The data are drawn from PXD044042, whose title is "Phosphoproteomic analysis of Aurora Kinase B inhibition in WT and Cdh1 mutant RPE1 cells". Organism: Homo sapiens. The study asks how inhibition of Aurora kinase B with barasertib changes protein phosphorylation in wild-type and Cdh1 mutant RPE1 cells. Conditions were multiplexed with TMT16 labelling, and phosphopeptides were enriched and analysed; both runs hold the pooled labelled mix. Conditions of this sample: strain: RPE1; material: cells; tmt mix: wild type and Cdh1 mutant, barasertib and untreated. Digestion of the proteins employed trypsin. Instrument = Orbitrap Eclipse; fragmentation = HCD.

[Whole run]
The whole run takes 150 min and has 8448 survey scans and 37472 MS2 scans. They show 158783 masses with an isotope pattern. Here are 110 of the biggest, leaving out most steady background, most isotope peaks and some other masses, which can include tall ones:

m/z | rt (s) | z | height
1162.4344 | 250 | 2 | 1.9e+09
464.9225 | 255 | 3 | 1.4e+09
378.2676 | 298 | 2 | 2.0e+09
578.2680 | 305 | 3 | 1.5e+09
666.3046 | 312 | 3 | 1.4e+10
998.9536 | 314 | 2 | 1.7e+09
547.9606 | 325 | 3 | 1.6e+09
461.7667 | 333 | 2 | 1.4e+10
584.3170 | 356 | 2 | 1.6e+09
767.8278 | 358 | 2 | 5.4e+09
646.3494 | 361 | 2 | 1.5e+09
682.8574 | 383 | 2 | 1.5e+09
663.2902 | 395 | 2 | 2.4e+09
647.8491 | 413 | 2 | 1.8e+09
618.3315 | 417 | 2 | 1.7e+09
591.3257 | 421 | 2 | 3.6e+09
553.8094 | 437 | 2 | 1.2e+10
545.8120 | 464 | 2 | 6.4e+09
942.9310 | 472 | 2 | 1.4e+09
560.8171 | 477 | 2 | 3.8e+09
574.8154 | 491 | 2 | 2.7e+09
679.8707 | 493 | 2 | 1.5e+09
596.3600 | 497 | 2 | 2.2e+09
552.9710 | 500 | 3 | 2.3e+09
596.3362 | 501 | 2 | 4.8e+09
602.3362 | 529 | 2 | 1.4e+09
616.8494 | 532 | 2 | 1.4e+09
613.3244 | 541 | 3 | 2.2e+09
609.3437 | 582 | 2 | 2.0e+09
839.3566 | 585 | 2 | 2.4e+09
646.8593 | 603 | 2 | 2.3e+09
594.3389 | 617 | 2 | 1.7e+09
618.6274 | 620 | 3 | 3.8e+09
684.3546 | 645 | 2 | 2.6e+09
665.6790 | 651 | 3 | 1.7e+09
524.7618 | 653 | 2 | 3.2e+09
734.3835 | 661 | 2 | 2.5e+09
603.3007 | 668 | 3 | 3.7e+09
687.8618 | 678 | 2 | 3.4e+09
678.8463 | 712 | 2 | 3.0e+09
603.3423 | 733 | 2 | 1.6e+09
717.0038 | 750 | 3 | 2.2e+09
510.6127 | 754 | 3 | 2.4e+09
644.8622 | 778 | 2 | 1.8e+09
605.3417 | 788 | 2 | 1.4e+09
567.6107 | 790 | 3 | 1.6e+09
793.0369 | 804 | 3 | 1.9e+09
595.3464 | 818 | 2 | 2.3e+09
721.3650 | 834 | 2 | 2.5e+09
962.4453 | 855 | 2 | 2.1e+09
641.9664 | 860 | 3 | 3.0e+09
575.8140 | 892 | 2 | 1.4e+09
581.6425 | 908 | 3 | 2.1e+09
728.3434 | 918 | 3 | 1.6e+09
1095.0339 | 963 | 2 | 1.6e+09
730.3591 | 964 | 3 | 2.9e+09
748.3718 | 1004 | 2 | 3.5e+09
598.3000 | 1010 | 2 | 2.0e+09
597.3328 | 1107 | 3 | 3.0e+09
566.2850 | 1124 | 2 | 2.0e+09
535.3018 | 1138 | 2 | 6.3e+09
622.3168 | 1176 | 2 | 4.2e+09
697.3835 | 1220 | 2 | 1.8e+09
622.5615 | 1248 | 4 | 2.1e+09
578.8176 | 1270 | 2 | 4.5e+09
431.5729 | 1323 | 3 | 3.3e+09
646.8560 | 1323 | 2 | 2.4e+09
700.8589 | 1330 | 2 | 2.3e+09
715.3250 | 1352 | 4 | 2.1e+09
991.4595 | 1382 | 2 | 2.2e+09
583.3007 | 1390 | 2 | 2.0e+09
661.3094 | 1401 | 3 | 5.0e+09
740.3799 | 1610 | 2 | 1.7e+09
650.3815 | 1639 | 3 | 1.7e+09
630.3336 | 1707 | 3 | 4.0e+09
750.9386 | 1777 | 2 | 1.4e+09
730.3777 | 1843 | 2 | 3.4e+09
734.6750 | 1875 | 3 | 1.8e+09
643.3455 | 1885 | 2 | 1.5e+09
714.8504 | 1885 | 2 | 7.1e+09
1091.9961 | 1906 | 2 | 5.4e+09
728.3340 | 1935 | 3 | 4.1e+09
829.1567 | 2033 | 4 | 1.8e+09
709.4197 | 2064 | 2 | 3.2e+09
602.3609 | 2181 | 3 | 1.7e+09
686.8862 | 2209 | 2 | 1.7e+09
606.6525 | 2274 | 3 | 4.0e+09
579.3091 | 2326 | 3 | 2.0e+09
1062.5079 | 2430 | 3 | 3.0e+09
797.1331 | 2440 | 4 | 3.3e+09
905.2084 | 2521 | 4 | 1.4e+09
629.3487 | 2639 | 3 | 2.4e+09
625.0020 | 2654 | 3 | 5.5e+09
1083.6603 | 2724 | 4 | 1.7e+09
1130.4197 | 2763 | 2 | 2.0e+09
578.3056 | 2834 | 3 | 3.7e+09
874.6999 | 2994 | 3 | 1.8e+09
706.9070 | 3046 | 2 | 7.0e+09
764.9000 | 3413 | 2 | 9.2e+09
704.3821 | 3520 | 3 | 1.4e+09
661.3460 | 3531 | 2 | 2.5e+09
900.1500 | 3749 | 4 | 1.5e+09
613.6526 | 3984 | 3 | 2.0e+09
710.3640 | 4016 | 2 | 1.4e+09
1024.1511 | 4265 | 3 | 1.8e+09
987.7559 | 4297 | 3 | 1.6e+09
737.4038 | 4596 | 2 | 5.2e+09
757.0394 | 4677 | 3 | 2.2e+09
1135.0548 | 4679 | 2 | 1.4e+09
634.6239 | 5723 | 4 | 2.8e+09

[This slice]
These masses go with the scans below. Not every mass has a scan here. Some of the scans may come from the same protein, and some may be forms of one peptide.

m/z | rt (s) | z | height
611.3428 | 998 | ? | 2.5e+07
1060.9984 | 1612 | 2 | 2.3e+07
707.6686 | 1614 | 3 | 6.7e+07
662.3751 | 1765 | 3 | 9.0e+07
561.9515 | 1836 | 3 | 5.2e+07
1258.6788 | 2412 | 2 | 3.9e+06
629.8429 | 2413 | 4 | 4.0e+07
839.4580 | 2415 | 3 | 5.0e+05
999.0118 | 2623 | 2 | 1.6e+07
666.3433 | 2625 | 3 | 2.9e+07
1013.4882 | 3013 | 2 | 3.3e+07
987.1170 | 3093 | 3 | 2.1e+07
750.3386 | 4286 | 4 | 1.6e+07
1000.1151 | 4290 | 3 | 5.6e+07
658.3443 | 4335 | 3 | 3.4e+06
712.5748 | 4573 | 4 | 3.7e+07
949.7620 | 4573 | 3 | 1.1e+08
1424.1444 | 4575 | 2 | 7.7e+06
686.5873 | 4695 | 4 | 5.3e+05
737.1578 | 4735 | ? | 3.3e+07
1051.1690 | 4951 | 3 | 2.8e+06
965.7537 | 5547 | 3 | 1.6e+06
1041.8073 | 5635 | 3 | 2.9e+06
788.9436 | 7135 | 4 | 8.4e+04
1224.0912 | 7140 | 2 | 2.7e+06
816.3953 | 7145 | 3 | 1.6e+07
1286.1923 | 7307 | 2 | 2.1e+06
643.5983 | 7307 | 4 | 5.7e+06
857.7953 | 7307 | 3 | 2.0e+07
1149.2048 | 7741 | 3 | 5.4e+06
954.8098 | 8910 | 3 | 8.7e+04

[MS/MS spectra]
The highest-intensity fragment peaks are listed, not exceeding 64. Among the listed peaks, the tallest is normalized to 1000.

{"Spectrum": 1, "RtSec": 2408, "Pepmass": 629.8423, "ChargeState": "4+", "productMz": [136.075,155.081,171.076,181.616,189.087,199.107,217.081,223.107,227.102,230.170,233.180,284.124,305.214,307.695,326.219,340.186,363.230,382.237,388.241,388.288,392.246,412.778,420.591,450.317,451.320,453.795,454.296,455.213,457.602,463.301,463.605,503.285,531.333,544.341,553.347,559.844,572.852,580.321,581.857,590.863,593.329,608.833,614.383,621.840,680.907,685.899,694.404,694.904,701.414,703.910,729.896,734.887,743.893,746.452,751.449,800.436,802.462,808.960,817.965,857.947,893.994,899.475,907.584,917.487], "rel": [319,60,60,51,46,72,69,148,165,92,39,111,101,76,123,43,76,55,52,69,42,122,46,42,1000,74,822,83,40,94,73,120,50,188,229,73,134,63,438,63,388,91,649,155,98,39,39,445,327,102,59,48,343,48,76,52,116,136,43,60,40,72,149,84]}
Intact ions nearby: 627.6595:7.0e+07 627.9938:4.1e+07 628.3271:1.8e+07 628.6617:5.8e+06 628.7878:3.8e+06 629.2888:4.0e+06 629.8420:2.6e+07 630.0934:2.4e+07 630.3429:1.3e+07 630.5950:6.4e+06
Best hit: [TMTpro]-SK[TMTpro]T[Phospho]PTGPELDTSYK[TMTpro] (very high)
Marked peaks:
* 451.320 = y1+
* 454.296 = b3-H3PO4++
* 614.383 = y2+
* 694.904 = b8-H3PO4++
* 581.857 = b6-H3PO4++
* 593.329 = b5-H2O++
* 743.893 = b8++
* 701.414 = y3+
* 136.075 = imm. Y
* 553.347 = b5-H3PO4++
* 227.102 = int(PE)
* 621.840 = b6-H2O++
* 907.584 = b3-H3PO4+
* 808.960 = b10-H3PO4++
* 412.778 = b2++
* 503.285 = b3++
* 802.462 = y4+
* 284.124 = int(GPE)
* 305.214 = tag ion
* 917.487 = y5+
* 455.213 = int(PELD)
* 751.449 = b9-H3PO4++
* 307.695 = y2++
* 899.475 = y5-H2O+
* 199.107 = int(PT)
* 217.081 = int(DT)
* 155.081 = int(GP)
* 857.947 = b10++
* 171.076 = int(TS-H2O)
* 800.436 = b9++
* 734.887 = b8-H2O++
* 189.087 = int(TS)
* 340.186 = int(PEL)
* 392.246 = b1+

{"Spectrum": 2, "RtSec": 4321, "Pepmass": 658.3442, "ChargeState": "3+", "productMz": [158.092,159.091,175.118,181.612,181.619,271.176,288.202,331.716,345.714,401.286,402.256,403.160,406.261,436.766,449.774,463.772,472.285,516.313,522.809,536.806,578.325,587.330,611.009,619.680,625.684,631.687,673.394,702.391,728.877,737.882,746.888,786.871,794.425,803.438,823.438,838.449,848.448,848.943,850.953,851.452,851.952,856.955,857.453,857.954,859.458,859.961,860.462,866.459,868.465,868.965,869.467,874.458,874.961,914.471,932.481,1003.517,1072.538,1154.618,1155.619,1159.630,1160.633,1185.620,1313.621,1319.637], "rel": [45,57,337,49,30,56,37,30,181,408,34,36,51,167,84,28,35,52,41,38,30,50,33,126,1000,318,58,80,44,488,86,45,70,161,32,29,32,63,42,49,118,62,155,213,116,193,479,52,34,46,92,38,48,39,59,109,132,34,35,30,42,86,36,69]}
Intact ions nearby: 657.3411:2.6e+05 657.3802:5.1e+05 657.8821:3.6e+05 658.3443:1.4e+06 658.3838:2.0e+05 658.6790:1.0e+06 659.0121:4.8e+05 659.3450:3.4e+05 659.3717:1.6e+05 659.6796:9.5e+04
Best hit: [TMTpro]-TQRLS[Phospho]AETWDLLR (very high)
Marked peaks:
* 625.684 = prec-H3PO4+++
* 737.882 = b10-H3PO4++
* 401.286 = y3+
* 175.118 = y1+
* 345.714 = b3++
* 436.766 = b5-H3PO4++
* 803.438 = y6+
* 1072.538 = y9-H3PO4+
* 1003.517 = y8+
* 1185.620 = y10-H3PO4+
* 702.391 = y5+
* 794.425 = b11-H3PO4++
* 932.481 = y7+
* 673.394 = b3-NH3+
* 159.091 = imm. W
* 271.176 = y2-NH3+
* 516.313 = y4+
* 406.261 = b1+
* 587.330 = b8-H3PO4++
* 786.871 = b10++
* 158.092 = y1-NH3+
* 914.471 = y7-H2O+
* 536.806 = b7-H3PO4++
* 288.202 = y2+
* 403.160 = int(TWD)
* 472.285 = b6-H3PO4++
* 402.256 = b4++

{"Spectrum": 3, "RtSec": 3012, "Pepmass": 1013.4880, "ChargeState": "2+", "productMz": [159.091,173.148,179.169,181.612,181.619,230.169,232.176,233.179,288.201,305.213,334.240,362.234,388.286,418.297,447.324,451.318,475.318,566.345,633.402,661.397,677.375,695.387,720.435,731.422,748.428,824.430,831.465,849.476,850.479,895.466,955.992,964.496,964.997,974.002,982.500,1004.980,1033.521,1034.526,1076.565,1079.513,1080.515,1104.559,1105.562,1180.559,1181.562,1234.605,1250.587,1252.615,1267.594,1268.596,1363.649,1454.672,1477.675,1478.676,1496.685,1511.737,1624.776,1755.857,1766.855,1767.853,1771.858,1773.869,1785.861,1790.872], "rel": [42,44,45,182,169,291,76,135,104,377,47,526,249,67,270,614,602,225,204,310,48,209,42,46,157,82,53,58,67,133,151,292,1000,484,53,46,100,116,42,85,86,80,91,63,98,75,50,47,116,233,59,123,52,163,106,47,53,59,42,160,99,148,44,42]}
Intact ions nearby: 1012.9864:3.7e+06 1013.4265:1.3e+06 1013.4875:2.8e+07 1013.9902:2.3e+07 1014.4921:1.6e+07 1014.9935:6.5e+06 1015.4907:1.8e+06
Best hit: [TMTpro]-GLWSTDS[Phospho]AEEDK[TMTpro] (very high)
Marked peaks:
* 451.318 = y1+
* 475.318 = b2+
* 362.234 = b1+
* 305.213 = tag ion
* 661.397 = b3+
* 964.496 = b6+
* 447.324 = a2+
* 566.345 = y2+
* 695.387 = y3+
* 633.402 = a3+
* 748.428 = b4+
* 895.466 = y5+
* 1034.526 = b7-H3PO4+ isotope
* 1267.594 = y9-H3PO4+
* 1033.521 = b7-H3PO4+
* 1105.562 = b8-H3PO4+ isotope
* 1080.515 = y7-H3PO4+ isotope
* 1079.513 = y7-H3PO4+
* 824.430 = y4+
* 1104.559 = b8-H3PO4+
* 1180.559 = y8-H3PO4+
* 849.476 = b5+
* 831.465 = b5-H2O+
* 1477.675 = b11-H3PO4+
* 677.375 = y3-H2O+
* 334.240 = a1+
* 159.091 = imm. W
* 720.435 = a4+

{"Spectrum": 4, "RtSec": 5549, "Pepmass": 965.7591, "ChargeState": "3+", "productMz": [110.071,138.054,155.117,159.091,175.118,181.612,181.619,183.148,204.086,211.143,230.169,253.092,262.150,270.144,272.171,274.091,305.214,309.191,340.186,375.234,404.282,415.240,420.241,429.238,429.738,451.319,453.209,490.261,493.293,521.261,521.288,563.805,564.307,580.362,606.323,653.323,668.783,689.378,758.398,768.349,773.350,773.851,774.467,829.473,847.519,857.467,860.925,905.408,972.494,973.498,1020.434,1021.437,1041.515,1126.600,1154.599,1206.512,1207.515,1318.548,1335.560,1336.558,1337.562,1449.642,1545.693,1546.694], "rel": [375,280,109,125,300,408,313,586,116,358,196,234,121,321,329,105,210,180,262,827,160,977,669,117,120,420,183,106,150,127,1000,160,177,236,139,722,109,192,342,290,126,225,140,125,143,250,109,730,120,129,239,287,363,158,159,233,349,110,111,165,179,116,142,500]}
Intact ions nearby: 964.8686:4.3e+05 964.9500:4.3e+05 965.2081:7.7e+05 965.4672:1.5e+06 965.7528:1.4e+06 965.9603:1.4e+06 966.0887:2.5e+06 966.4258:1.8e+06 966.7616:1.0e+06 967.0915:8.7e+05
Best hit: [TMTpro]-DTPAS[Phospho]VDS[Phospho]IPLEWDHDYDLSR (high)
Marked peaks:
* 521.288 = b2+
* 375.234 = y3+
* 905.408 = y7+
* 653.323 = y5+
* 420.241 = b1+
* 183.148 = int(IP-CO)
* 110.071 = imm. H
* 211.143 = int(IP)
* 758.398 = b5-H3PO4+
* 270.144 = int(TPA)
* 175.118 = y1+
* 768.349 = y6+
* 1021.437 = y8+ isotope
* 340.186 = int(PLE)
* 857.467 = b6-H3PO4+
* 1020.434 = y8+
* 253.092 = int(DH)
* 1206.512 = y9+
* 773.851 = y12++ isotope
* 305.214 = tag ion
* 689.378 = b4+
* 453.209 = y7++
* 1337.562 = y10+ 2nd isotope
* 1336.558 = y10+ isotope
* 493.293 = a2+
* 1545.693 = y12+
* 973.498 = b7-H3PO4+ isotope
* 773.350 = y12++
* 159.091 = imm. W
* 262.150 = y2+
* 972.494 = b7-H3PO4+
* 1335.560 = y10+
* 490.261 = y4+

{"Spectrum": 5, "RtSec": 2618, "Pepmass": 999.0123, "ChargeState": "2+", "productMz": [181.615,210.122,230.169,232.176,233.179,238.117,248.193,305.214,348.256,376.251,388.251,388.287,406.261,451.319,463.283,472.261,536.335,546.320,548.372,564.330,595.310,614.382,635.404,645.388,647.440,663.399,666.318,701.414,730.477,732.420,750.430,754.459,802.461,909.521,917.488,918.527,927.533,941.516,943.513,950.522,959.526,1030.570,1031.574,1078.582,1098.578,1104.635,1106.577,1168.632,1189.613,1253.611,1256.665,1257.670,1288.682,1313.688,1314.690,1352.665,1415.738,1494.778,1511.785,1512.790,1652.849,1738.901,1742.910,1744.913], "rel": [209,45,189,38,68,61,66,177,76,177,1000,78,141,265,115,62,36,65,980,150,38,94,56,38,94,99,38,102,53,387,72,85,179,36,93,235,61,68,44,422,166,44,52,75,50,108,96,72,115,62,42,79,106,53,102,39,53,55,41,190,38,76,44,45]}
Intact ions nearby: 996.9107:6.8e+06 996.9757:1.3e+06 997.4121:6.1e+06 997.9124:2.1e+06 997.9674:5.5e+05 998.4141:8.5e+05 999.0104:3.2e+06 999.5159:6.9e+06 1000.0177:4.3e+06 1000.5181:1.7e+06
Against scan 1, the neutral mass is about 519.33 Da lighter. The peaks in common include scan 1's y1+, y2+, y3+, y4+ and y5+.
Best hit: [TMTpro]-T[Phospho]PTGPELDTSYK[TMTpro] (high)
Marked peaks:
* 451.319 = y1+
* 802.461 = y4+
* 305.214 = tag ion
* 701.414 = y3+
* 614.382 = y2+
* 917.488 = y5+
* 1313.688 = y9+
* 1031.574 = y6+ isotope
* 1030.570 = y6+
* 1256.665 = y8+
* 1511.785 = y11+
* 666.318 = b3-H2O+

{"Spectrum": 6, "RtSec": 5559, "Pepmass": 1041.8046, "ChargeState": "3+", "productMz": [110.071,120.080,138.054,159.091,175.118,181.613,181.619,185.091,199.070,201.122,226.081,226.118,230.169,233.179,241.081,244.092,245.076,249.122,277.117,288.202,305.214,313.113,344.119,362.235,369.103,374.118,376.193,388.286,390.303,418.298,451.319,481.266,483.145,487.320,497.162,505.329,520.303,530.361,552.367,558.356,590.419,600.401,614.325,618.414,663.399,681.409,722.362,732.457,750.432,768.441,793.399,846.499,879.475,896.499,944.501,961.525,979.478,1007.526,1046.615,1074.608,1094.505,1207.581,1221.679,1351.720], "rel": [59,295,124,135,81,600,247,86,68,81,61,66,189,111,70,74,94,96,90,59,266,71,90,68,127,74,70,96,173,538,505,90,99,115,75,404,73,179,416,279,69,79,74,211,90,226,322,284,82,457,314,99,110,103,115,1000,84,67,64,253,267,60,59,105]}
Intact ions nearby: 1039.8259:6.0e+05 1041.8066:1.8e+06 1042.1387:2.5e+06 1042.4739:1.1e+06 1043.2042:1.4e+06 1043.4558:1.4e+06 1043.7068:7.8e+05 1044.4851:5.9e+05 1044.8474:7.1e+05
Best hit: [TMTpro]-LSLNNDIFEANS[Phospho]DS[Phospho]DQQSETK[TMTpro] (very high)
Marked peaks:
* 961.525 = b6+
* 418.298 = b1+
* 451.319 = y1+
* 768.441 = y4+
* 552.367 = y2+
* 505.329 = b2+
* 120.080 = imm. F
* 732.457 = b4+
* 305.214 = tag ion
* 1074.608 = b7+
* 681.409 = y3+
* 618.414 = b3+
* 390.303 = a1+
* 944.501 = b6-NH3+
* 487.320 = b2-H2O+
* 879.475 = y5-NH3+
* 896.499 = y5+
* 846.499 = b5+
* 249.122 = int(FE-CO)
* 663.399 = y3-H2O+
* 277.117 = int(FE)
* 344.119 = int(NND)
* 750.432 = y4-H2O+
* 201.122 = int(SL)
* 600.401 = b3-H2O+
* 244.092 = int(DQ)
* 590.419 = a3+
* 1007.526 = y6-NH3+
* 1046.615 = a7+
* 1221.679 = b8+

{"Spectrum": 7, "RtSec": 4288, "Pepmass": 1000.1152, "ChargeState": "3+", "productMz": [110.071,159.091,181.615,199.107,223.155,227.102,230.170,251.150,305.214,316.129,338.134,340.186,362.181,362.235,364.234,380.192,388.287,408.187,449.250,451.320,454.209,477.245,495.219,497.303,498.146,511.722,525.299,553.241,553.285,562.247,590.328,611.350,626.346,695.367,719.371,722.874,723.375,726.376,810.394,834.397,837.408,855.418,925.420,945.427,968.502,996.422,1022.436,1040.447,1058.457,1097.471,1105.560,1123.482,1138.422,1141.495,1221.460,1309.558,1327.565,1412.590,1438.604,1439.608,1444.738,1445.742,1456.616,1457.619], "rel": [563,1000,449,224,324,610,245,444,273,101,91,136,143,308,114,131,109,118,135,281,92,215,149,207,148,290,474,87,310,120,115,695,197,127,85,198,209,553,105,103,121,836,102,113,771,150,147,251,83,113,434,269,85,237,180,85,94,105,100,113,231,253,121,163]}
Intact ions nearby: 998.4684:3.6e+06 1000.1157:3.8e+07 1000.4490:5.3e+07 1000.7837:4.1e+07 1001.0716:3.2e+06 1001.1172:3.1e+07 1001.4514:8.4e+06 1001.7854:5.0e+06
Best hit: [TMTpro]-GYTS[Phospho]DDDTWEPEIHLEDC[Carbamidomethyl]K[TMTpro] (very high)
Marked peaks:
* 159.091 = imm. W
* 855.418 = y4+
* 968.502 = y5+
* 611.350 = y2+
* 227.102 = int(EP)
* 110.071 = imm. H
* 726.376 = y3+
* 525.299 = b2+
* 251.150 = int(IH)
* 1105.560 = y6+
* 223.155 = int(IH-CO)
* 553.285 = y6++
* 362.235 = b1+
* 451.320 = y1+
* 305.214 = tag ion
* 1445.742 = y9+ isotope
* 1040.447 = b7-H3PO4+
* 1141.495 = b8-H3PO4+
* 1444.738 = y9+
* 199.107 = int(EP-CO)
* 477.245 = int(PEIH)
* 723.375 = y9++ isotope
* 497.303 = a2+
* 722.874 = y9++
* 626.346 = b3+
* 1221.460 = b8-H2O+
* 1457.619 = b10-H3PO4+ isotope
* 495.219 = int(HLED)
* 362.181 = int(EIH-H2O)
* 340.186 = int(PEI)
* 380.192 = int(EIH)
* 695.367 = b4-H3PO4+
* 837.408 = y4-H2O+
* 1456.616 = b10-H3PO4+
* 590.328 = int(PEIHL)
* 364.234 = int(IHL)
* 810.394 = b5-H3PO4+
* 925.420 = b6-H3PO4+
* 316.129 = int(WE)
* 1327.565 = b9-H3PO4+
* 1138.422 = b7+
* 719.371 = int(PEIHLE)

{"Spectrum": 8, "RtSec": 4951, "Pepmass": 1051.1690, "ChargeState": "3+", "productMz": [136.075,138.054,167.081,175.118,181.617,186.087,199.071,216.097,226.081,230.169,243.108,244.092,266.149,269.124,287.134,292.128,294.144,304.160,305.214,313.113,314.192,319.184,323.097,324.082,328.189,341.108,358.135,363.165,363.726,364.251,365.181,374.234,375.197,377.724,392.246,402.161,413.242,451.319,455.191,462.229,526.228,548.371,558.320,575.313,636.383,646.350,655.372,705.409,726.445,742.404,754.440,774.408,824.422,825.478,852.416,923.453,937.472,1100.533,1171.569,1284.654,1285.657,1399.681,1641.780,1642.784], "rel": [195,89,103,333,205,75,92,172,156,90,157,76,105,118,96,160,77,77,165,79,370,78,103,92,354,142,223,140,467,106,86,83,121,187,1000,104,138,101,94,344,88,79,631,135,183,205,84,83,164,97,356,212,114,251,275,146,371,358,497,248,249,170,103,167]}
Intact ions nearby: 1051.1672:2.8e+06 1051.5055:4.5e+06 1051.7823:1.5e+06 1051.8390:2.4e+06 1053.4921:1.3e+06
Best hit: [TMTpro]-SPS[Phospho]PVANTDASVNQDIAYYQALSAER (very high)
Marked peaks:
* 392.246 = b1+
* 558.320 = b3-H3PO4+
* 1171.569 = y10+
* 937.472 = y8+
* 1100.533 = y9+
* 754.440 = b5-H3PO4+
* 462.229 = y4+
* 175.118 = y1+
* 852.416 = b5+
* 825.478 = b6-H3PO4+
* 1285.657 = y11+ isotope
* 1284.654 = y11+
* 358.135 = int(NQD)
* 774.408 = y7+
* 646.350 = y6+
* 136.075 = imm. Y
* 216.097 = int(NT)
* 1399.681 = y12+
* 1642.784 = y14+ isotope
* 305.214 = tag ion
* 292.128 = int(YQ)
* 243.108 = int(NQ)
* 923.453 = b6+
* 363.165 = int(YQA)
* 575.313 = y5+
* 375.197 = y3+
* 824.422 = a5+
* 364.251 = a1+
* 402.161 = int(ANTD)
* 1641.780 = y14+
* 287.134 = y2-NH3+
* 455.191 = int(YYQ)
* 526.228 = int(AYYQ)
* 655.372 = b4-H3PO4+
* 304.160 = y2+
* 244.092 = int(QD)
* 186.087 = int(AN)

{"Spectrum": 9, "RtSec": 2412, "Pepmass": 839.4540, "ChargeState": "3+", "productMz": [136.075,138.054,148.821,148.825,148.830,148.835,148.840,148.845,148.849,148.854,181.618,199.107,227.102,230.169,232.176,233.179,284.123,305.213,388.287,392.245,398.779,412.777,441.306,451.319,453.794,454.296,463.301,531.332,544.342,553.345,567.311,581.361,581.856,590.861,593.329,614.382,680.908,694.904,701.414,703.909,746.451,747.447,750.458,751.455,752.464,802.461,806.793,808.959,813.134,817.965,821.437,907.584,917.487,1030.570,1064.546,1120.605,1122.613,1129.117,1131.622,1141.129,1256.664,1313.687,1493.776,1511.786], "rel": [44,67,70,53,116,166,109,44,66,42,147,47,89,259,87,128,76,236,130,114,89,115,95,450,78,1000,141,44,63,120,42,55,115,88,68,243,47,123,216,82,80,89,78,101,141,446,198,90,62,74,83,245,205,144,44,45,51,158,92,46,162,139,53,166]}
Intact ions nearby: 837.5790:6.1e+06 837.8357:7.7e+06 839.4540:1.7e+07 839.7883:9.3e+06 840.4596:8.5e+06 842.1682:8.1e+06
Same neutral mass as scan 1, at another charge and at about the same time. Recurring here: scan 1's b1+, b2++, y1+, y2+, y3+, y4+ and y5+.
Best hit: [TMTpro]-SK[TMTpro]T[Phospho]PTGPELDTSYK[TMTpro] (high)
Marked peaks:
* 454.296 = b3-H3PO4++
* 451.319 = y1+
* 802.461 = y4+
* 907.584 = b3-H3PO4+
* 614.382 = y2+
* 305.213 = tag ion
* 701.414 = y3+
* 917.487 = y5+
* 806.793 = prec-H3PO4+++
* 1511.786 = y11+
* 1256.664 = y8+
* 1030.570 = y6+
* 1313.687 = y9+
* 694.904 = b8-H3PO4++
* 553.345 = b5-H3PO4++
* 412.777 = b2++
* 581.856 = b6-H3PO4++
* 392.245 = b1+
* 808.959 = b10-H3PO4++
* 227.102 = int(PE)
* 284.123 = int(GPE)
* 593.329 = b5-H2O++
* 1493.776 = y11-H2O+
* 199.107 = int(PT)
* 136.075 = imm. Y

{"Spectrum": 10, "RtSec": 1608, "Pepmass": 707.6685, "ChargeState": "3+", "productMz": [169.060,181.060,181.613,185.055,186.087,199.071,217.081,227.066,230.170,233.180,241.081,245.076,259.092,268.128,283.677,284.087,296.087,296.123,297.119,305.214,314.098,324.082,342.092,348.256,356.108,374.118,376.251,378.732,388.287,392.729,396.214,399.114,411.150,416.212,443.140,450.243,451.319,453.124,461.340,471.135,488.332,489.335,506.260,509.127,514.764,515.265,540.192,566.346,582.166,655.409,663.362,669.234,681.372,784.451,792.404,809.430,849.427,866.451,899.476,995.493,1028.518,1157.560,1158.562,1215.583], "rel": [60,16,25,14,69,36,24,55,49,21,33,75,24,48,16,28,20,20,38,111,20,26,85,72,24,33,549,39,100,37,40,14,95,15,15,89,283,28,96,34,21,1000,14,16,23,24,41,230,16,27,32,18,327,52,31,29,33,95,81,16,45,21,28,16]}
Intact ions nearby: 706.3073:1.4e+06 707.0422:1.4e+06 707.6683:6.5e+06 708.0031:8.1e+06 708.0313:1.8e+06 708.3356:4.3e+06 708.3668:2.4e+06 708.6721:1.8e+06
Best hit: [TMTpro]-ALPS[Phospho]EDEEGQDDK[TMTpro] (very high)
Marked peaks:
* 489.335 = b2+
* 376.251 = b1+
* 681.372 = y3+
* 451.319 = y1+
* 566.346 = y2+
* 305.214 = tag ion
* 461.340 = a2+
* 866.451 = y5+
* 899.476 = b6-H3PO4+
* 245.076 = int(ED)
* 348.256 = a1+
* 186.087 = int(GQ)
* 227.066 = int(ED-H2O)
* 784.451 = b5-H3PO4+
* 1028.518 = b7-H3PO4+
* 396.214 = y4-H2O++
* 849.427 = y5-NH3+
* 241.081 = int(EE-H2O)
* 374.118 = int(EDE)
* 663.362 = y3-H2O+
* 792.404 = y4-NH3+
* 809.430 = y4+
* 1158.562 = b8-H3PO4+ isotope
* 655.409 = b4-H3PO4+
* 259.092 = int(EE)
* 356.108 = int(EDE-H2O)
* 217.081 = int(ED-CO)
* 1157.560 = b8-H3PO4+
* 509.127 = int(PS[Phospho]ED)
* 995.493 = y6+
* 283.677 = y2++

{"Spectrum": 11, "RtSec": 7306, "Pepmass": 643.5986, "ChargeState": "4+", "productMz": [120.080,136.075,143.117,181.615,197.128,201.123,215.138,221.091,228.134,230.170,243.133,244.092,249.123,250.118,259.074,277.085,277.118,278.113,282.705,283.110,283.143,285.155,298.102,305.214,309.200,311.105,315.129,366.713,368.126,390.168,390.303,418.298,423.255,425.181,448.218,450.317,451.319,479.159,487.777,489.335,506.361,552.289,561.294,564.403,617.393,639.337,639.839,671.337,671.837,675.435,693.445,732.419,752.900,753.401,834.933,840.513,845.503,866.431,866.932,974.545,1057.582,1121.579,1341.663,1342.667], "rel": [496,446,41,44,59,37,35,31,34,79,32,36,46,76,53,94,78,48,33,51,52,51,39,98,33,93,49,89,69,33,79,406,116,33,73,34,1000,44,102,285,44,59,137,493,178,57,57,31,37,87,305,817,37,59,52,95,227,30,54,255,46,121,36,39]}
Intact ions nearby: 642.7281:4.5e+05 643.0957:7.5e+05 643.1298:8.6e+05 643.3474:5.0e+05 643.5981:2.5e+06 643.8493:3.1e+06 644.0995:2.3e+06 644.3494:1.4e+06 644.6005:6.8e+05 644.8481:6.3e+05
Best hit: [TMTpro]-IAQDLEM[Oxidation]YGINYFEIK[TMTpro] (very high)
Marked peaks:
* 451.319 = y1+
* 732.419 = b4+
* 120.080 = imm. F
* 564.403 = y2+
* 136.075 = imm. Y
* 418.298 = b1+
* 693.445 = y3+
* 489.335 = b2+
* 974.545 = b6+
* 845.503 = b5+
* 617.393 = b3+
* 1121.579 = b7+
* 305.214 = tag ion
* 840.513 = y4+
* 277.085 = int(EM[Oxidation])
* 311.105 = int(M[Oxidation]Y)
* 675.435 = y3-H2O+
* 390.303 = a1+
* 277.118 = int(FE)
* 250.118 = int(NY-CO)
* 448.218 = int(YGIN)
* 368.126 = int(M[Oxidation]YG)
* 639.337 = prec-NH3++++
* 259.074 = int(EM[Oxidation]-H2O)
* 285.155 = int(GIN)
* 283.110 = int(M[Oxidation]Y-CO)
* 315.129 = int(AQD)
* 278.113 = int(NY)
* 1057.582 = b7-CH4SO+
* 249.123 = int(FE-CO)
* 1342.667 = b9+ isotope
* 244.092 = int(QD)
* 1341.663 = b9+
* 215.138 = int(LE-CO)
* 228.134 = int(IN)
* 425.181 = int(NYF)
* 390.168 = int(LEM[Oxidation])
* 282.705 = y2++
* 243.133 = int(LE)
* 221.091 = int(YG)

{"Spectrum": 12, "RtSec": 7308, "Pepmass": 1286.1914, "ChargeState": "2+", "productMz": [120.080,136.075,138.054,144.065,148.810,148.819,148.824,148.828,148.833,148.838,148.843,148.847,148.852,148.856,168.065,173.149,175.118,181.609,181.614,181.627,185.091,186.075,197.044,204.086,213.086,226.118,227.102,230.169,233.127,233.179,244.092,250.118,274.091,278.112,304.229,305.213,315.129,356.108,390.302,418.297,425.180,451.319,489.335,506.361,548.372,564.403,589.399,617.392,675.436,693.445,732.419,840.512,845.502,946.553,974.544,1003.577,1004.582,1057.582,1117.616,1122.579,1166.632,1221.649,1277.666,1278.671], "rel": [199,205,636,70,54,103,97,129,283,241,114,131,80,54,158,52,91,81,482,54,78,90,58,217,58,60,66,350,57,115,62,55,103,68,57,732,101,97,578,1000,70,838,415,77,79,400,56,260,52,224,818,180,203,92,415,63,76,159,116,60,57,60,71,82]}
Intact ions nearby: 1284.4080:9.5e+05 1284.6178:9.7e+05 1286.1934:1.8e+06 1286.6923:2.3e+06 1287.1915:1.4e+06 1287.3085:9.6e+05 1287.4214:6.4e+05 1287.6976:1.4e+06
Same neutral mass as scan 11, in a different charge state and at about the same time. Shared peaks include that scan's b3+, b4+, b5+, b6+, y1+, y2+, y3+ and y4+.
Best hit: [TMTpro]-IAQDLEM[Oxidation]YGINYFEIK[TMTpro] (very high)
Marked peaks:
* 418.297 = b1+
* 451.319 = y1+
* 732.419 = b4+
* 305.213 = tag ion
* 390.302 = a1+
* 974.544 = b6+
* 489.335 = b2+
* 564.403 = y2+
* 617.392 = b3+
* 693.445 = y3+
* 136.075 = imm. Y
* 845.502 = b5+
* 120.080 = imm. F
* 840.512 = y4+
* 1057.582 = b7-CH4SO+
* 1117.616 = y6+
* 315.129 = int(AQD)
* 946.553 = a6+
* 1004.582 = y5+ isotope
* 1277.666 = prec-NH3++
* 425.180 = int(NYF)
* 278.112 = int(NY)
* 1003.577 = y5+
* 244.092 = int(QD)
* 589.399 = a3+
* 250.118 = int(NY-CO)
* 675.436 = y3-H2O+

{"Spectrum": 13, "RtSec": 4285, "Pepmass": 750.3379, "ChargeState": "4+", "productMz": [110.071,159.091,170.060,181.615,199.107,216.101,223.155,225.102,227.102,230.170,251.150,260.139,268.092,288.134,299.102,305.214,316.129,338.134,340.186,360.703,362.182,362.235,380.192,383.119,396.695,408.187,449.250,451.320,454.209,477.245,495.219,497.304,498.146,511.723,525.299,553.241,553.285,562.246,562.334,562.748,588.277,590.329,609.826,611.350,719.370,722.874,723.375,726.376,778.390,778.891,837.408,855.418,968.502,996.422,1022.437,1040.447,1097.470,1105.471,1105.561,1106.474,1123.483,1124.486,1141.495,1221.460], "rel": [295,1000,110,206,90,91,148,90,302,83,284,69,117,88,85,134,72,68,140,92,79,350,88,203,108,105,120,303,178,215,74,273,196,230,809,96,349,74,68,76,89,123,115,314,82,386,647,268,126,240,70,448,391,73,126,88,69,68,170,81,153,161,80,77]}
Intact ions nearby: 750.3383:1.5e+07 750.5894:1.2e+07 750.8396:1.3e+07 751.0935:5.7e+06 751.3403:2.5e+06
The same neutral mass as scan 7, in a different charge state and at about the same time. The peaks in common include scan 7's y1+, y2+, y3+, y4+, y5+, y6+, y6++ and y9++.
Best hit: [TMTpro]-GYTS[Phospho]DDDTWEPEIHLEDC[Carbamidomethyl]K[TMTpro] (moderate) / [TMTpro]-GYT[Phospho]SDDDTWEPEIHLEDC[Carbamidomethyl]K[TMTpro] (very low)
The peaks do not settle the modification site.
Marked peaks, assuming the first:
* 159.091 = imm. W
* 525.299 = b2+
* 723.375 = y9++ isotope
* 855.418 = y4+
* 968.502 = y5+
* 722.874 = y9++
* 362.235 = b1+
* 553.285 = y6++
* 611.350 = y2+
* 451.320 = y1+
* 227.102 = int(EP)
* 110.071 = imm. H
* 251.150 = int(IH)
* 497.304 = a2+
* 726.376 = y3+
* 477.245 = int(PEIH)
* 1105.561 = y6+
* 223.155 = int(IH-CO)
* 340.186 = int(PEI)
* 305.214 = tag ion
* 778.390 = y10-H2O++
* 590.329 = int(PEIHL)
* 609.826 = y7++
* 199.107 = int(EP-CO)
* 288.134 = int(TW)
* 380.192 = int(EIH)
* 1040.447 = b7-H3PO4+
* 719.370 = int(PEIHLE)
* 1141.495 = b8-H3PO4+
* 362.182 = int(EIH-H2O)
* 1221.460 = b8-H2O+
* 495.219 = int(HLED)
* 316.129 = int(WE)
* 837.408 = y4-H2O+
* 260.139 = int(TW-CO)

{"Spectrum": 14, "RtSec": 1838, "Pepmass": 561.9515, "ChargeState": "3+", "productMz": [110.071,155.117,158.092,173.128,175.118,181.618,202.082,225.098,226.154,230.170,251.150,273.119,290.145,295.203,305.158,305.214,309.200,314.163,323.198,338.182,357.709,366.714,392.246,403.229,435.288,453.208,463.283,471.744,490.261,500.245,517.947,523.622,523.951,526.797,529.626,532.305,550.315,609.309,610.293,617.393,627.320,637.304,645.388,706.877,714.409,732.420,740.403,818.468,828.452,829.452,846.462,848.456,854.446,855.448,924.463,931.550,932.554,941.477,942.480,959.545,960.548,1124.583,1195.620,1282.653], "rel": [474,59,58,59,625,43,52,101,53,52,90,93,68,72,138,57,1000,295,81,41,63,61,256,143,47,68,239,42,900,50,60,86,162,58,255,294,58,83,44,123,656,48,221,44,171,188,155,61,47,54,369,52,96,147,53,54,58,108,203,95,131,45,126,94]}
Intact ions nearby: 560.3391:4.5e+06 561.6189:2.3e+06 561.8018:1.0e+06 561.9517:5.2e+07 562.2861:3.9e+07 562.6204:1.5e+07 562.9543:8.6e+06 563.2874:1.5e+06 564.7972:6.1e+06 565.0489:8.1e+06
Best hit: [TMTpro]-SAS[Phospho]LSNLHSLDR (high) / [TMTpro]-SASLS[Phospho]NLHSLDR (very low)
The peaks do not settle the modification site.
Marked peaks, assuming the first:
* 490.261 = y4+
* 627.320 = y5+
* 175.118 = y1+
* 110.071 = imm. H
* 846.462 = b6-H3PO4+
* 314.163 = y5++
* 532.305 = b3-H3PO4+
* 392.246 = b1+
* 463.283 = b2+
* 645.388 = b4-H3PO4+
* 732.420 = b5-H3PO4+
* 740.403 = y6+
* 403.229 = y3+
* 305.158 = y5-H2O++
* 941.477 = y8+
* 225.098 = int(HS)
* 854.446 = y7+
* 959.545 = b7-H3PO4+
* 273.119 = y2-NH3+
* 251.150 = int(LH)
* 609.309 = y5-H2O+
* 290.145 = y2+
* 453.208 = int(HSLD)
* 158.092 = y1-NH3+
* 305.214 = tag ion
* 202.082 = int(SN)
* 435.288 = a2+
* 610.293 = y5-NH3+
* 338.182 = int(LHS)

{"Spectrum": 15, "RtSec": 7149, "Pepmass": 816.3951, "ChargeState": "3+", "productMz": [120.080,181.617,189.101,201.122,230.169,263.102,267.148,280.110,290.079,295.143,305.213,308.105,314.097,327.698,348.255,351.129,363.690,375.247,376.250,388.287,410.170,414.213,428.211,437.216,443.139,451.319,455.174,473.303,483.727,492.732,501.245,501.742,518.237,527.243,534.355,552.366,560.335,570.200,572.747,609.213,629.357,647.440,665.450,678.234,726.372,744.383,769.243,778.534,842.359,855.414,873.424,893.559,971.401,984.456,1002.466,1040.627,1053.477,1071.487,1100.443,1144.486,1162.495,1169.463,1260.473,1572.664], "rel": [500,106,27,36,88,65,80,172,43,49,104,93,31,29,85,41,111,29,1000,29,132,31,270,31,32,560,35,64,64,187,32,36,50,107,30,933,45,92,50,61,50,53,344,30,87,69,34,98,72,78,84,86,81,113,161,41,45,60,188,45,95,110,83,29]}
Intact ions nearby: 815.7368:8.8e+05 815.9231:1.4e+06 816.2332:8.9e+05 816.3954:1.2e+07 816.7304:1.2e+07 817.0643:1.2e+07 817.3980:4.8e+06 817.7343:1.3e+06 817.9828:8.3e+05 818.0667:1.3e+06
Best hit: [TMTpro]-APSS[Phospho]DEEC[Carbamidomethyl]FFDLLTK[TMTpro] (high)
Marked peaks:
* 376.250 = b1+
* 552.366 = y2+
* 451.319 = y1+
* 120.080 = imm. F
* 665.450 = y3+
* 1100.443 = b7+
* 280.110 = int(C[Carbamidomethyl]F-CO)
* 1002.466 = b7-H3PO4+
* 410.170 = int(FFD)
* 305.213 = tag ion
* 778.534 = y4+
* 1162.495 = b8-H3PO4+
* 308.105 = int(C[Carbamidomethyl]F)
* 570.200 = int(C[Carbamidomethyl]FFD)
* 893.559 = y5+
* 348.255 = a1+
* 873.424 = b6-H3PO4+
* 1260.473 = b8+
* 971.401 = b6+
* 267.148 = int(FF-CO)
* 842.359 = b5+
* 744.383 = b5-H3PO4+
* 263.102 = int(FD)
* 473.303 = b2+
* 647.440 = y3-H2O+
* 629.357 = b4-H3PO4+
* 295.143 = int(FF)
* 560.335 = b3+
* 290.079 = int(EC[Carbamidomethyl])
* 1040.627 = y6+
* 455.174 = int(C[Carbamidomethyl]FF)
* 534.355 = y2-H2O+

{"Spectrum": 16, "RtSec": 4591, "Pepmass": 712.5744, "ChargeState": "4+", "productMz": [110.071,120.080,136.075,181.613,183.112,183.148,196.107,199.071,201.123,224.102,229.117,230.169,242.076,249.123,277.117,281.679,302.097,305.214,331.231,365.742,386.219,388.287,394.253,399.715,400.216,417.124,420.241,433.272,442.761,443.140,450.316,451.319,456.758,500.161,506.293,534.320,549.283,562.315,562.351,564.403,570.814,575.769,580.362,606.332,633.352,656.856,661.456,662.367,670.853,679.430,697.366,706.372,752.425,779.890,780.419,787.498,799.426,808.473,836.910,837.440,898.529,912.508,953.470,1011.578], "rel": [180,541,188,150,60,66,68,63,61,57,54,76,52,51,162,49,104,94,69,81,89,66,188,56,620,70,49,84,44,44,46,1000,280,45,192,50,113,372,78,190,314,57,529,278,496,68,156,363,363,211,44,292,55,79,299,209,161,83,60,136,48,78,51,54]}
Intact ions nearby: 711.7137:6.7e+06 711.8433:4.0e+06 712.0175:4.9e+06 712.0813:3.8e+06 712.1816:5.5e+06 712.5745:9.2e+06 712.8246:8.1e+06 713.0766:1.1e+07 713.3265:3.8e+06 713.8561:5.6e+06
Best hit: [TMTpro]-GAEAFGDS[Phospho]EEDGEDVFEVEK[TMTpro] (high)
Marked peaks:
* 451.319 = y1+
* 120.080 = imm. F
* 580.362 = y2+
* 633.352 = b4+
* 562.315 = b3+
* 780.419 = b5+
* 679.430 = y3+
* 837.440 = b6+
* 302.097 = int(EDG)
* 305.214 = tag ion
* 433.272 = b2+
* 808.473 = y4+
* 562.351 = y2-H2O+
* 417.124 = int(DGED)
* 752.425 = a5+
* 534.320 = a3+
* 281.679 = y2-H2O++

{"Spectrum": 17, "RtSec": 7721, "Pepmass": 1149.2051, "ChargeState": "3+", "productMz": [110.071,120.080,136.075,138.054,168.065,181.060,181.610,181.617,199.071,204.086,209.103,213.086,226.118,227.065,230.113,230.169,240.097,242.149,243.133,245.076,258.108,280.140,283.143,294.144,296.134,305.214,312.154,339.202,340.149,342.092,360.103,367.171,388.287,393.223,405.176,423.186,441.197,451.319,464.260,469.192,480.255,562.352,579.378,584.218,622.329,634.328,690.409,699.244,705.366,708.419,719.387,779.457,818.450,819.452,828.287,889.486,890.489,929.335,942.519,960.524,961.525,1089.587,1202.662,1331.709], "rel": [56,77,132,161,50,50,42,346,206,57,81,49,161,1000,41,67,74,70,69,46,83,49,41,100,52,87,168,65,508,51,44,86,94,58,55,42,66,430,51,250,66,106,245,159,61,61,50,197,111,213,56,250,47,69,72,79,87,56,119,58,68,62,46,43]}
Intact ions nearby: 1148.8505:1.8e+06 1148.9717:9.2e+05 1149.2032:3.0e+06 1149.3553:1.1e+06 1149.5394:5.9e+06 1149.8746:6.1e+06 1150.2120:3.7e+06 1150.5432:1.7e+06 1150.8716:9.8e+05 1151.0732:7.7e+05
Best hit: [Acetyl]-S[Phospho]DLEDDETPQLSAHALAALQEFYAEQK[TMTpro] (very high)
Marked peaks:
* 227.065 = b2-H3PO4+
* 340.149 = b3-H3PO4+
* 451.319 = y1+
* 779.457 = y4+
* 469.192 = b4-H3PO4+
* 579.378 = y2+
* 708.419 = y3+
* 699.244 = b6-H3PO4+
* 226.118 = int(PQ)
* 584.218 = b5-H3PO4+
* 136.075 = imm. Y
* 942.519 = y5+
* 562.352 = y2-NH3+
* 305.214 = tag ion
* 367.171 = int(SAHA)
* 258.108 = int(QE)
* 209.103 = int(AH)
* 120.080 = imm. F
* 240.097 = int(QE-H2O)
* 828.287 = b7-H3PO4+
* 242.149 = int(QL)
* 243.133 = int(LE)
* 339.202 = int(PQL)
* 1089.587 = y6+
* 634.328 = int(PQLSAH)
* 393.223 = int(AHAL)
* 110.071 = imm. H
* 929.335 = b8-H3PO4+
* 405.176 = int(QEF)
* 296.134 = int(SAH)
* 342.092 = int(EDD-H2O)
* 690.409 = y3-H2O+
* 280.140 = int(AHA)
* 245.076 = int(ED)
* 360.103 = int(EDD)
* 230.113 = int(QE-CO)

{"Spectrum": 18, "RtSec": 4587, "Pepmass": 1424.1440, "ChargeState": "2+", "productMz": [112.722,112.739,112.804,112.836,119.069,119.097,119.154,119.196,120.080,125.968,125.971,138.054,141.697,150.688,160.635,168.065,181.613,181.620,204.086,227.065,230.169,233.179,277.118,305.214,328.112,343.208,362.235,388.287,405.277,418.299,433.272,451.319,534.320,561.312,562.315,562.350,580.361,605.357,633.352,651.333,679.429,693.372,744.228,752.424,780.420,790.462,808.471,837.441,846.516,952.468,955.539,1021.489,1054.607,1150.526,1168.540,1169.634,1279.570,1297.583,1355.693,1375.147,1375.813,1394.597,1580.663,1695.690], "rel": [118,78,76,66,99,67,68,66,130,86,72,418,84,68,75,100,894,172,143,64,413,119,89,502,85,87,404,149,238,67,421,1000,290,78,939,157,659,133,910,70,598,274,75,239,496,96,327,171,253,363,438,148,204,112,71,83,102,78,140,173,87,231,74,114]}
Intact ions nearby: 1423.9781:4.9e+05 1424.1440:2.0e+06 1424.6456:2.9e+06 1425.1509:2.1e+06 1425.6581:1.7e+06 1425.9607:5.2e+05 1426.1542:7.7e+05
Same neutral mass as scan 16, in a different charge state and at about the same time. Recurring here: scan 16's b3+, b4+, b5+, b6+, y1+, y2+, y3+ and y4+.
Best hit: [TMTpro]-GAEAFGDS[Phospho]EEDGEDVFEVEK[TMTpro] (very high)
Marked peaks:
* 451.319 = y1+
* 562.315 = b3+
* 633.352 = b4+
* 580.361 = y2+
* 679.429 = y3+
* 305.214 = tag ion
* 780.420 = b5+
* 955.539 = y5+
* 433.272 = b2+
* 362.235 = b1+
* 952.468 = b7+
* 808.471 = y4+
* 534.320 = a3+
* 752.424 = a5+
* 405.277 = a2+
* 1394.597 = b11-H3PO4+
* 1054.607 = y6+
* 1375.147 = prec-H3PO4++
* 837.441 = b6+
* 562.350 = y2-H2O+
* 1021.489 = b8-H3PO4+
* 1355.693 = y9+
* 605.357 = a4+
* 120.080 = imm. F
* 1695.690 = b14-H3PO4+
* 1150.526 = b9-H3PO4+
* 1279.570 = b10-H3PO4+
* 790.462 = y4-H2O+
* 277.118 = int(FE)
* 1169.634 = y7+
* 1580.663 = b13-H3PO4+

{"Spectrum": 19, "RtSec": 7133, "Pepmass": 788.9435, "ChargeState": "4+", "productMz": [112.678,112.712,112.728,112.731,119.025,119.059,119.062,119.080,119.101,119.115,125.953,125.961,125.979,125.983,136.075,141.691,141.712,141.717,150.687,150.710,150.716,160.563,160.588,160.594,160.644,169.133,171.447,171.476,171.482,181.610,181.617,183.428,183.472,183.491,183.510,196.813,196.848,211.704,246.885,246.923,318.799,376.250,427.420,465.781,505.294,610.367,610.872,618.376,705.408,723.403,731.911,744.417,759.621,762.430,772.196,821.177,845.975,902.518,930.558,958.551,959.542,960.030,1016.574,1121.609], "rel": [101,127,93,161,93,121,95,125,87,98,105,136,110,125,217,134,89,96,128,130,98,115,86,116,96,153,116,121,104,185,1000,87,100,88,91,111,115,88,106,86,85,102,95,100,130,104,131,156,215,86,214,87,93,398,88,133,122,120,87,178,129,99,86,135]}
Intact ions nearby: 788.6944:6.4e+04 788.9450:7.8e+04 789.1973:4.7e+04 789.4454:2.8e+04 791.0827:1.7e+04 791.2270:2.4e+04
Best hit: [TMTpro]-AELSGPVYLDLNLQDIQEEIRK[TMTpro] via the M+1 peak (moderate) / [TMTpro]-AELSGPVYLDLN[Deamidated]LQDIQEEIRK[TMTpro] (very low)
The 1 Da shift has two readings: isotope or deamidation.
Marked peaks, assuming the first:
* 762.430 = b5+
* 136.075 = imm. Y
* 705.408 = b4+
* 731.911 = y9++
* 958.551 = b7+
* 618.376 = b3+
* 1121.609 = b8+
* 610.872 = y7++ isotope
* 505.294 = b2+
* 610.367 = y7++
* 376.250 = b1+
* 744.417 = b5-H2O+
* 930.558 = a7+
* 723.403 = y9-NH3++

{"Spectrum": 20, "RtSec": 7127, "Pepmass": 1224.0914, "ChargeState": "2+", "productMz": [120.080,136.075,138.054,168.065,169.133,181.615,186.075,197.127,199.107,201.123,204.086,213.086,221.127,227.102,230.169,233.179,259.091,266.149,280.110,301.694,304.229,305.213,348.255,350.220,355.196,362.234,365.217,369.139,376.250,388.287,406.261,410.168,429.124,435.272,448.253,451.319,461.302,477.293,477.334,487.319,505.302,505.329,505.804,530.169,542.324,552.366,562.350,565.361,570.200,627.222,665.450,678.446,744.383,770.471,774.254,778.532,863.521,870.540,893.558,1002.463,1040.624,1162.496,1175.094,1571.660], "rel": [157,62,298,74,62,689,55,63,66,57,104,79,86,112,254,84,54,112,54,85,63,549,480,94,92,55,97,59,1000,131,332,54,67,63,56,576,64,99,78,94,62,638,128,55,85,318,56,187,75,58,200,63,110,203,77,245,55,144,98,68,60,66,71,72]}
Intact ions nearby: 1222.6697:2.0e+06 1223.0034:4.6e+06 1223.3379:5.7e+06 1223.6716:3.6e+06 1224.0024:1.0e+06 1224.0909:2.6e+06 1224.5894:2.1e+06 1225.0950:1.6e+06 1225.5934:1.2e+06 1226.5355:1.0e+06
Same neutral mass as scan 15, in a different charge state and at about the same time. A modification may sit on another residue here, which would move the fragments between the two sites. Shared peaks include that scan's b1+, y1+, y2+, y3+, y4+, y5+ and y6+.
Best hit: [TMTpro]-APS[Phospho]SDEEC[Carbamidomethyl]FFDLLTK[TMTpro] (moderate) / [TMTpro]-APSS[Phospho]DEEC[Carbamidomethyl]FFDLLTK[TMTpro] (very low)
The peaks do not settle the modification site.
Marked peaks, assuming the first:
* 376.250 = b1+
* 451.319 = y1+
* 305.213 = tag ion
* 348.255 = a1+
* 552.366 = y2+
* 778.532 = y4+
* 665.450 = y3+
* 120.080 = imm. F
* 744.383 = b5-H3PO4+
* 893.558 = y5+
* 542.324 = b3-H3PO4+
* 570.200 = int(C[Carbamidomethyl]FFD)
* 1571.660 = b11-H3PO4+
* 1175.094 = prec-H3PO4++
* 1002.463 = b7-H3PO4+
* 1162.496 = b8-H3PO4+
* 1040.624 = y6+
* 410.168 = int(FFD)

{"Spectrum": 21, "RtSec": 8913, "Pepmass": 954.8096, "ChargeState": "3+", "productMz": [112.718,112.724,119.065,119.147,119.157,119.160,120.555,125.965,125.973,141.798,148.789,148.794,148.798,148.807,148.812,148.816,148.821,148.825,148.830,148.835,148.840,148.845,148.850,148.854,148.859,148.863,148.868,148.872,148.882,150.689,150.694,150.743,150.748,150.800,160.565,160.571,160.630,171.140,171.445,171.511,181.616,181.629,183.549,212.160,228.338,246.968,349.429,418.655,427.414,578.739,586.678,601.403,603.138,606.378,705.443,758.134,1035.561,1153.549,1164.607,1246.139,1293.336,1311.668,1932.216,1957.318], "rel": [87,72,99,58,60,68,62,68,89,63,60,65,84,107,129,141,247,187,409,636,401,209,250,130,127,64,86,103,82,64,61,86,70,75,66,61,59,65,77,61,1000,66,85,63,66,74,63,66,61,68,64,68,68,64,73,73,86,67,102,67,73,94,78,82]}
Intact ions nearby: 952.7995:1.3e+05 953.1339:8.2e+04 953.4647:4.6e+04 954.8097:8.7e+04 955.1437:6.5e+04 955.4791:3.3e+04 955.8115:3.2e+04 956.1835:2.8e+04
Best hit: [TMTpro]-TLSVSQDEFWAFSYDEMAK[TMTpro] (high)
Marked peaks:
* 1164.607 = b8+
* 1311.668 = b9+
* 1035.561 = b7+
* 705.443 = b4+
* 606.378 = b3+

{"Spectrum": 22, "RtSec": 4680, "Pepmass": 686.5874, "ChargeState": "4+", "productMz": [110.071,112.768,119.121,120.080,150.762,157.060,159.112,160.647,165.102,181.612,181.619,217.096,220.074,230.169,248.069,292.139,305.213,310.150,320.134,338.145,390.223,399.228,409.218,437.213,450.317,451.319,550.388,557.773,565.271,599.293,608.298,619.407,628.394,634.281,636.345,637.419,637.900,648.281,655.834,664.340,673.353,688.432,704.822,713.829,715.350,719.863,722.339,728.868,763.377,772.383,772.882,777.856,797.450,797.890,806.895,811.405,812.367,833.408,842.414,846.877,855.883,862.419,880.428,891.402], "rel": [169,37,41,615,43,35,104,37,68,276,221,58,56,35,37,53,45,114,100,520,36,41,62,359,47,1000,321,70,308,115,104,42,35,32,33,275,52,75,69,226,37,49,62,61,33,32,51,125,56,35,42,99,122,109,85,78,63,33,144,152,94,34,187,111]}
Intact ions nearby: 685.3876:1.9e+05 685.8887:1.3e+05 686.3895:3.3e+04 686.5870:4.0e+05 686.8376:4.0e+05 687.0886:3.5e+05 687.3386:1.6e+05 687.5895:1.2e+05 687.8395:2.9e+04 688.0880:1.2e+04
Best hit: unassigned

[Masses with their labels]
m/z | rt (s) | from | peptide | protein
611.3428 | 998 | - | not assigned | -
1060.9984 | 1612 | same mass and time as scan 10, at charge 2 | [TMTpro]-ALPS[Phospho]EDEEGQDDK[TMTpro] | SYNE1
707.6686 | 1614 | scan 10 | [TMTpro]-ALPS[Phospho]EDEEGQDDK[TMTpro] | SYNE1
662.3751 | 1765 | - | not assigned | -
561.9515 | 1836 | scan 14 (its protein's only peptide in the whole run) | [TMTpro]-SAS[Phospho]LSNLHSLDR (site uncertain) | CBY1 (rests on one peptide)
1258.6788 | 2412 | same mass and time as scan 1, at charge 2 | [TMTpro]-SK[TMTpro]T[Phospho]PTGPELDTSYK[TMTpro] | SYNE1
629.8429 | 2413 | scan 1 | [TMTpro]-SK[TMTpro]T[Phospho]PTGPELDTSYK[TMTpro] | SYNE1
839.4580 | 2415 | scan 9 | [TMTpro]-SK[TMTpro]T[Phospho]PTGPELDTSYK[TMTpro] | SYNE1
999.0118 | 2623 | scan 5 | [TMTpro]-T[Phospho]PTGPELDTSYK[TMTpro] | SYNE1
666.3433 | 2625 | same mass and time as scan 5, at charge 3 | [TMTpro]-T[Phospho]PTGPELDTSYK[TMTpro] | SYNE1
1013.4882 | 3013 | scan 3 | [TMTpro]-GLWSTDS[Phospho]AEEDK[TMTpro] | MPHOSPH8
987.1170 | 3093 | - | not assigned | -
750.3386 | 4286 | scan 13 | [TMTpro]-GYTS[Phospho]DDDTWEPEIHLEDC[Carbamidomethyl]K[TMTpro] (site uncertain) | MPHOSPH8
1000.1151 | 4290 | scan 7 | [TMTpro]-GYTS[Phospho]DDDTWEPEIHLEDC[Carbamidomethyl]K[TMTpro] | MPHOSPH8
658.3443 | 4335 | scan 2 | [TMTpro]-TQRLS[Phospho]AETWDLLR | GPSM1
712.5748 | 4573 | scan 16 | [TMTpro]-GAEAFGDS[Phospho]EEDGEDVFEVEK[TMTpro] | MPHOSPH8
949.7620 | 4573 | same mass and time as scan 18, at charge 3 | [TMTpro]-GAEAFGDS[Phospho]EEDGEDVFEVEK[TMTpro] | MPHOSPH8
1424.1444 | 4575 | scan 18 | [TMTpro]-GAEAFGDS[Phospho]EEDGEDVFEVEK[TMTpro] | MPHOSPH8
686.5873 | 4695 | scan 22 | not assigned | -
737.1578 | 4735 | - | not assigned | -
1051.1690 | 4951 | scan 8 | [TMTpro]-SPS[Phospho]PVANTDASVNQDIAYYQALSAER | SYNE1
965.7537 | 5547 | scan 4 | [TMTpro]-DTPAS[Phospho]VDS[Phospho]IPLEWDHDYDLSR | SYNE1
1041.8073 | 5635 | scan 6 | [TMTpro]-LSLNNDIFEANS[Phospho]DS[Phospho]DQQSETK[TMTpro] | MPHOSPH8
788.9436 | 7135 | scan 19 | [TMTpro]-AELSGPVYLDLNLQDIQEEIRK[TMTpro] via the M+1 peak (uncertain) | SYNE1
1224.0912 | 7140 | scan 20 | [TMTpro]-APS[Phospho]SDEEC[Carbamidomethyl]FFDLLTK[TMTpro] (site uncertain) | GPSM1
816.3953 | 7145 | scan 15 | [TMTpro]-APSS[Phospho]DEEC[Carbamidomethyl]FFDLLTK[TMTpro] | GPSM1
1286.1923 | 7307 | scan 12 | [TMTpro]-IAQDLEM[Oxidation]YGINYFEIK[TMTpro] | EZR
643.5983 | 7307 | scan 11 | [TMTpro]-IAQDLEM[Oxidation]YGINYFEIK[TMTpro] | EZR
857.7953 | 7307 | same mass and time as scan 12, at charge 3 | [TMTpro]-IAQDLEM[Oxidation]YGINYFEIK[TMTpro] | EZR
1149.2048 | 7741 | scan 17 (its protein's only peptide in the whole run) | [Acetyl]-S[Phospho]DLEDDETPQLSAHALAALQEFYAEQK[TMTpro] | EEF1AKMT1 (rests on one peptide)
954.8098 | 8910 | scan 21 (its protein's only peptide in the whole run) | [TMTpro]-TLSVSQDEFWAFSYDEMAK[TMTpro] | LIPA (rests on one peptide)

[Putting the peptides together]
- Scans 1, 4, 5, 8, 9, 10 and 19: 6 peptides of Nesprin-1 (SYNE1, Q8NF91). These scans cover residues 4905-4926, 5881-5906, 8273-8293, 8302-8314 and 8358-8371 of its 8797 residues.
- Scans 2, 15 and 20: 2 peptides of G-protein-signaling modulator 1 (GPSM1, Q86YR5). These scans cover residues 409-421 and 490-504 of its 675 residues.
- Scans 3, 6, 7, 13, 16 and 18: 4 peptides of M-phase phosphoprotein 8 (MPHOSPH8, Q99549). These scans cover residues 44-63, 82-100, 125-145 and 397-408 of its 860 residues.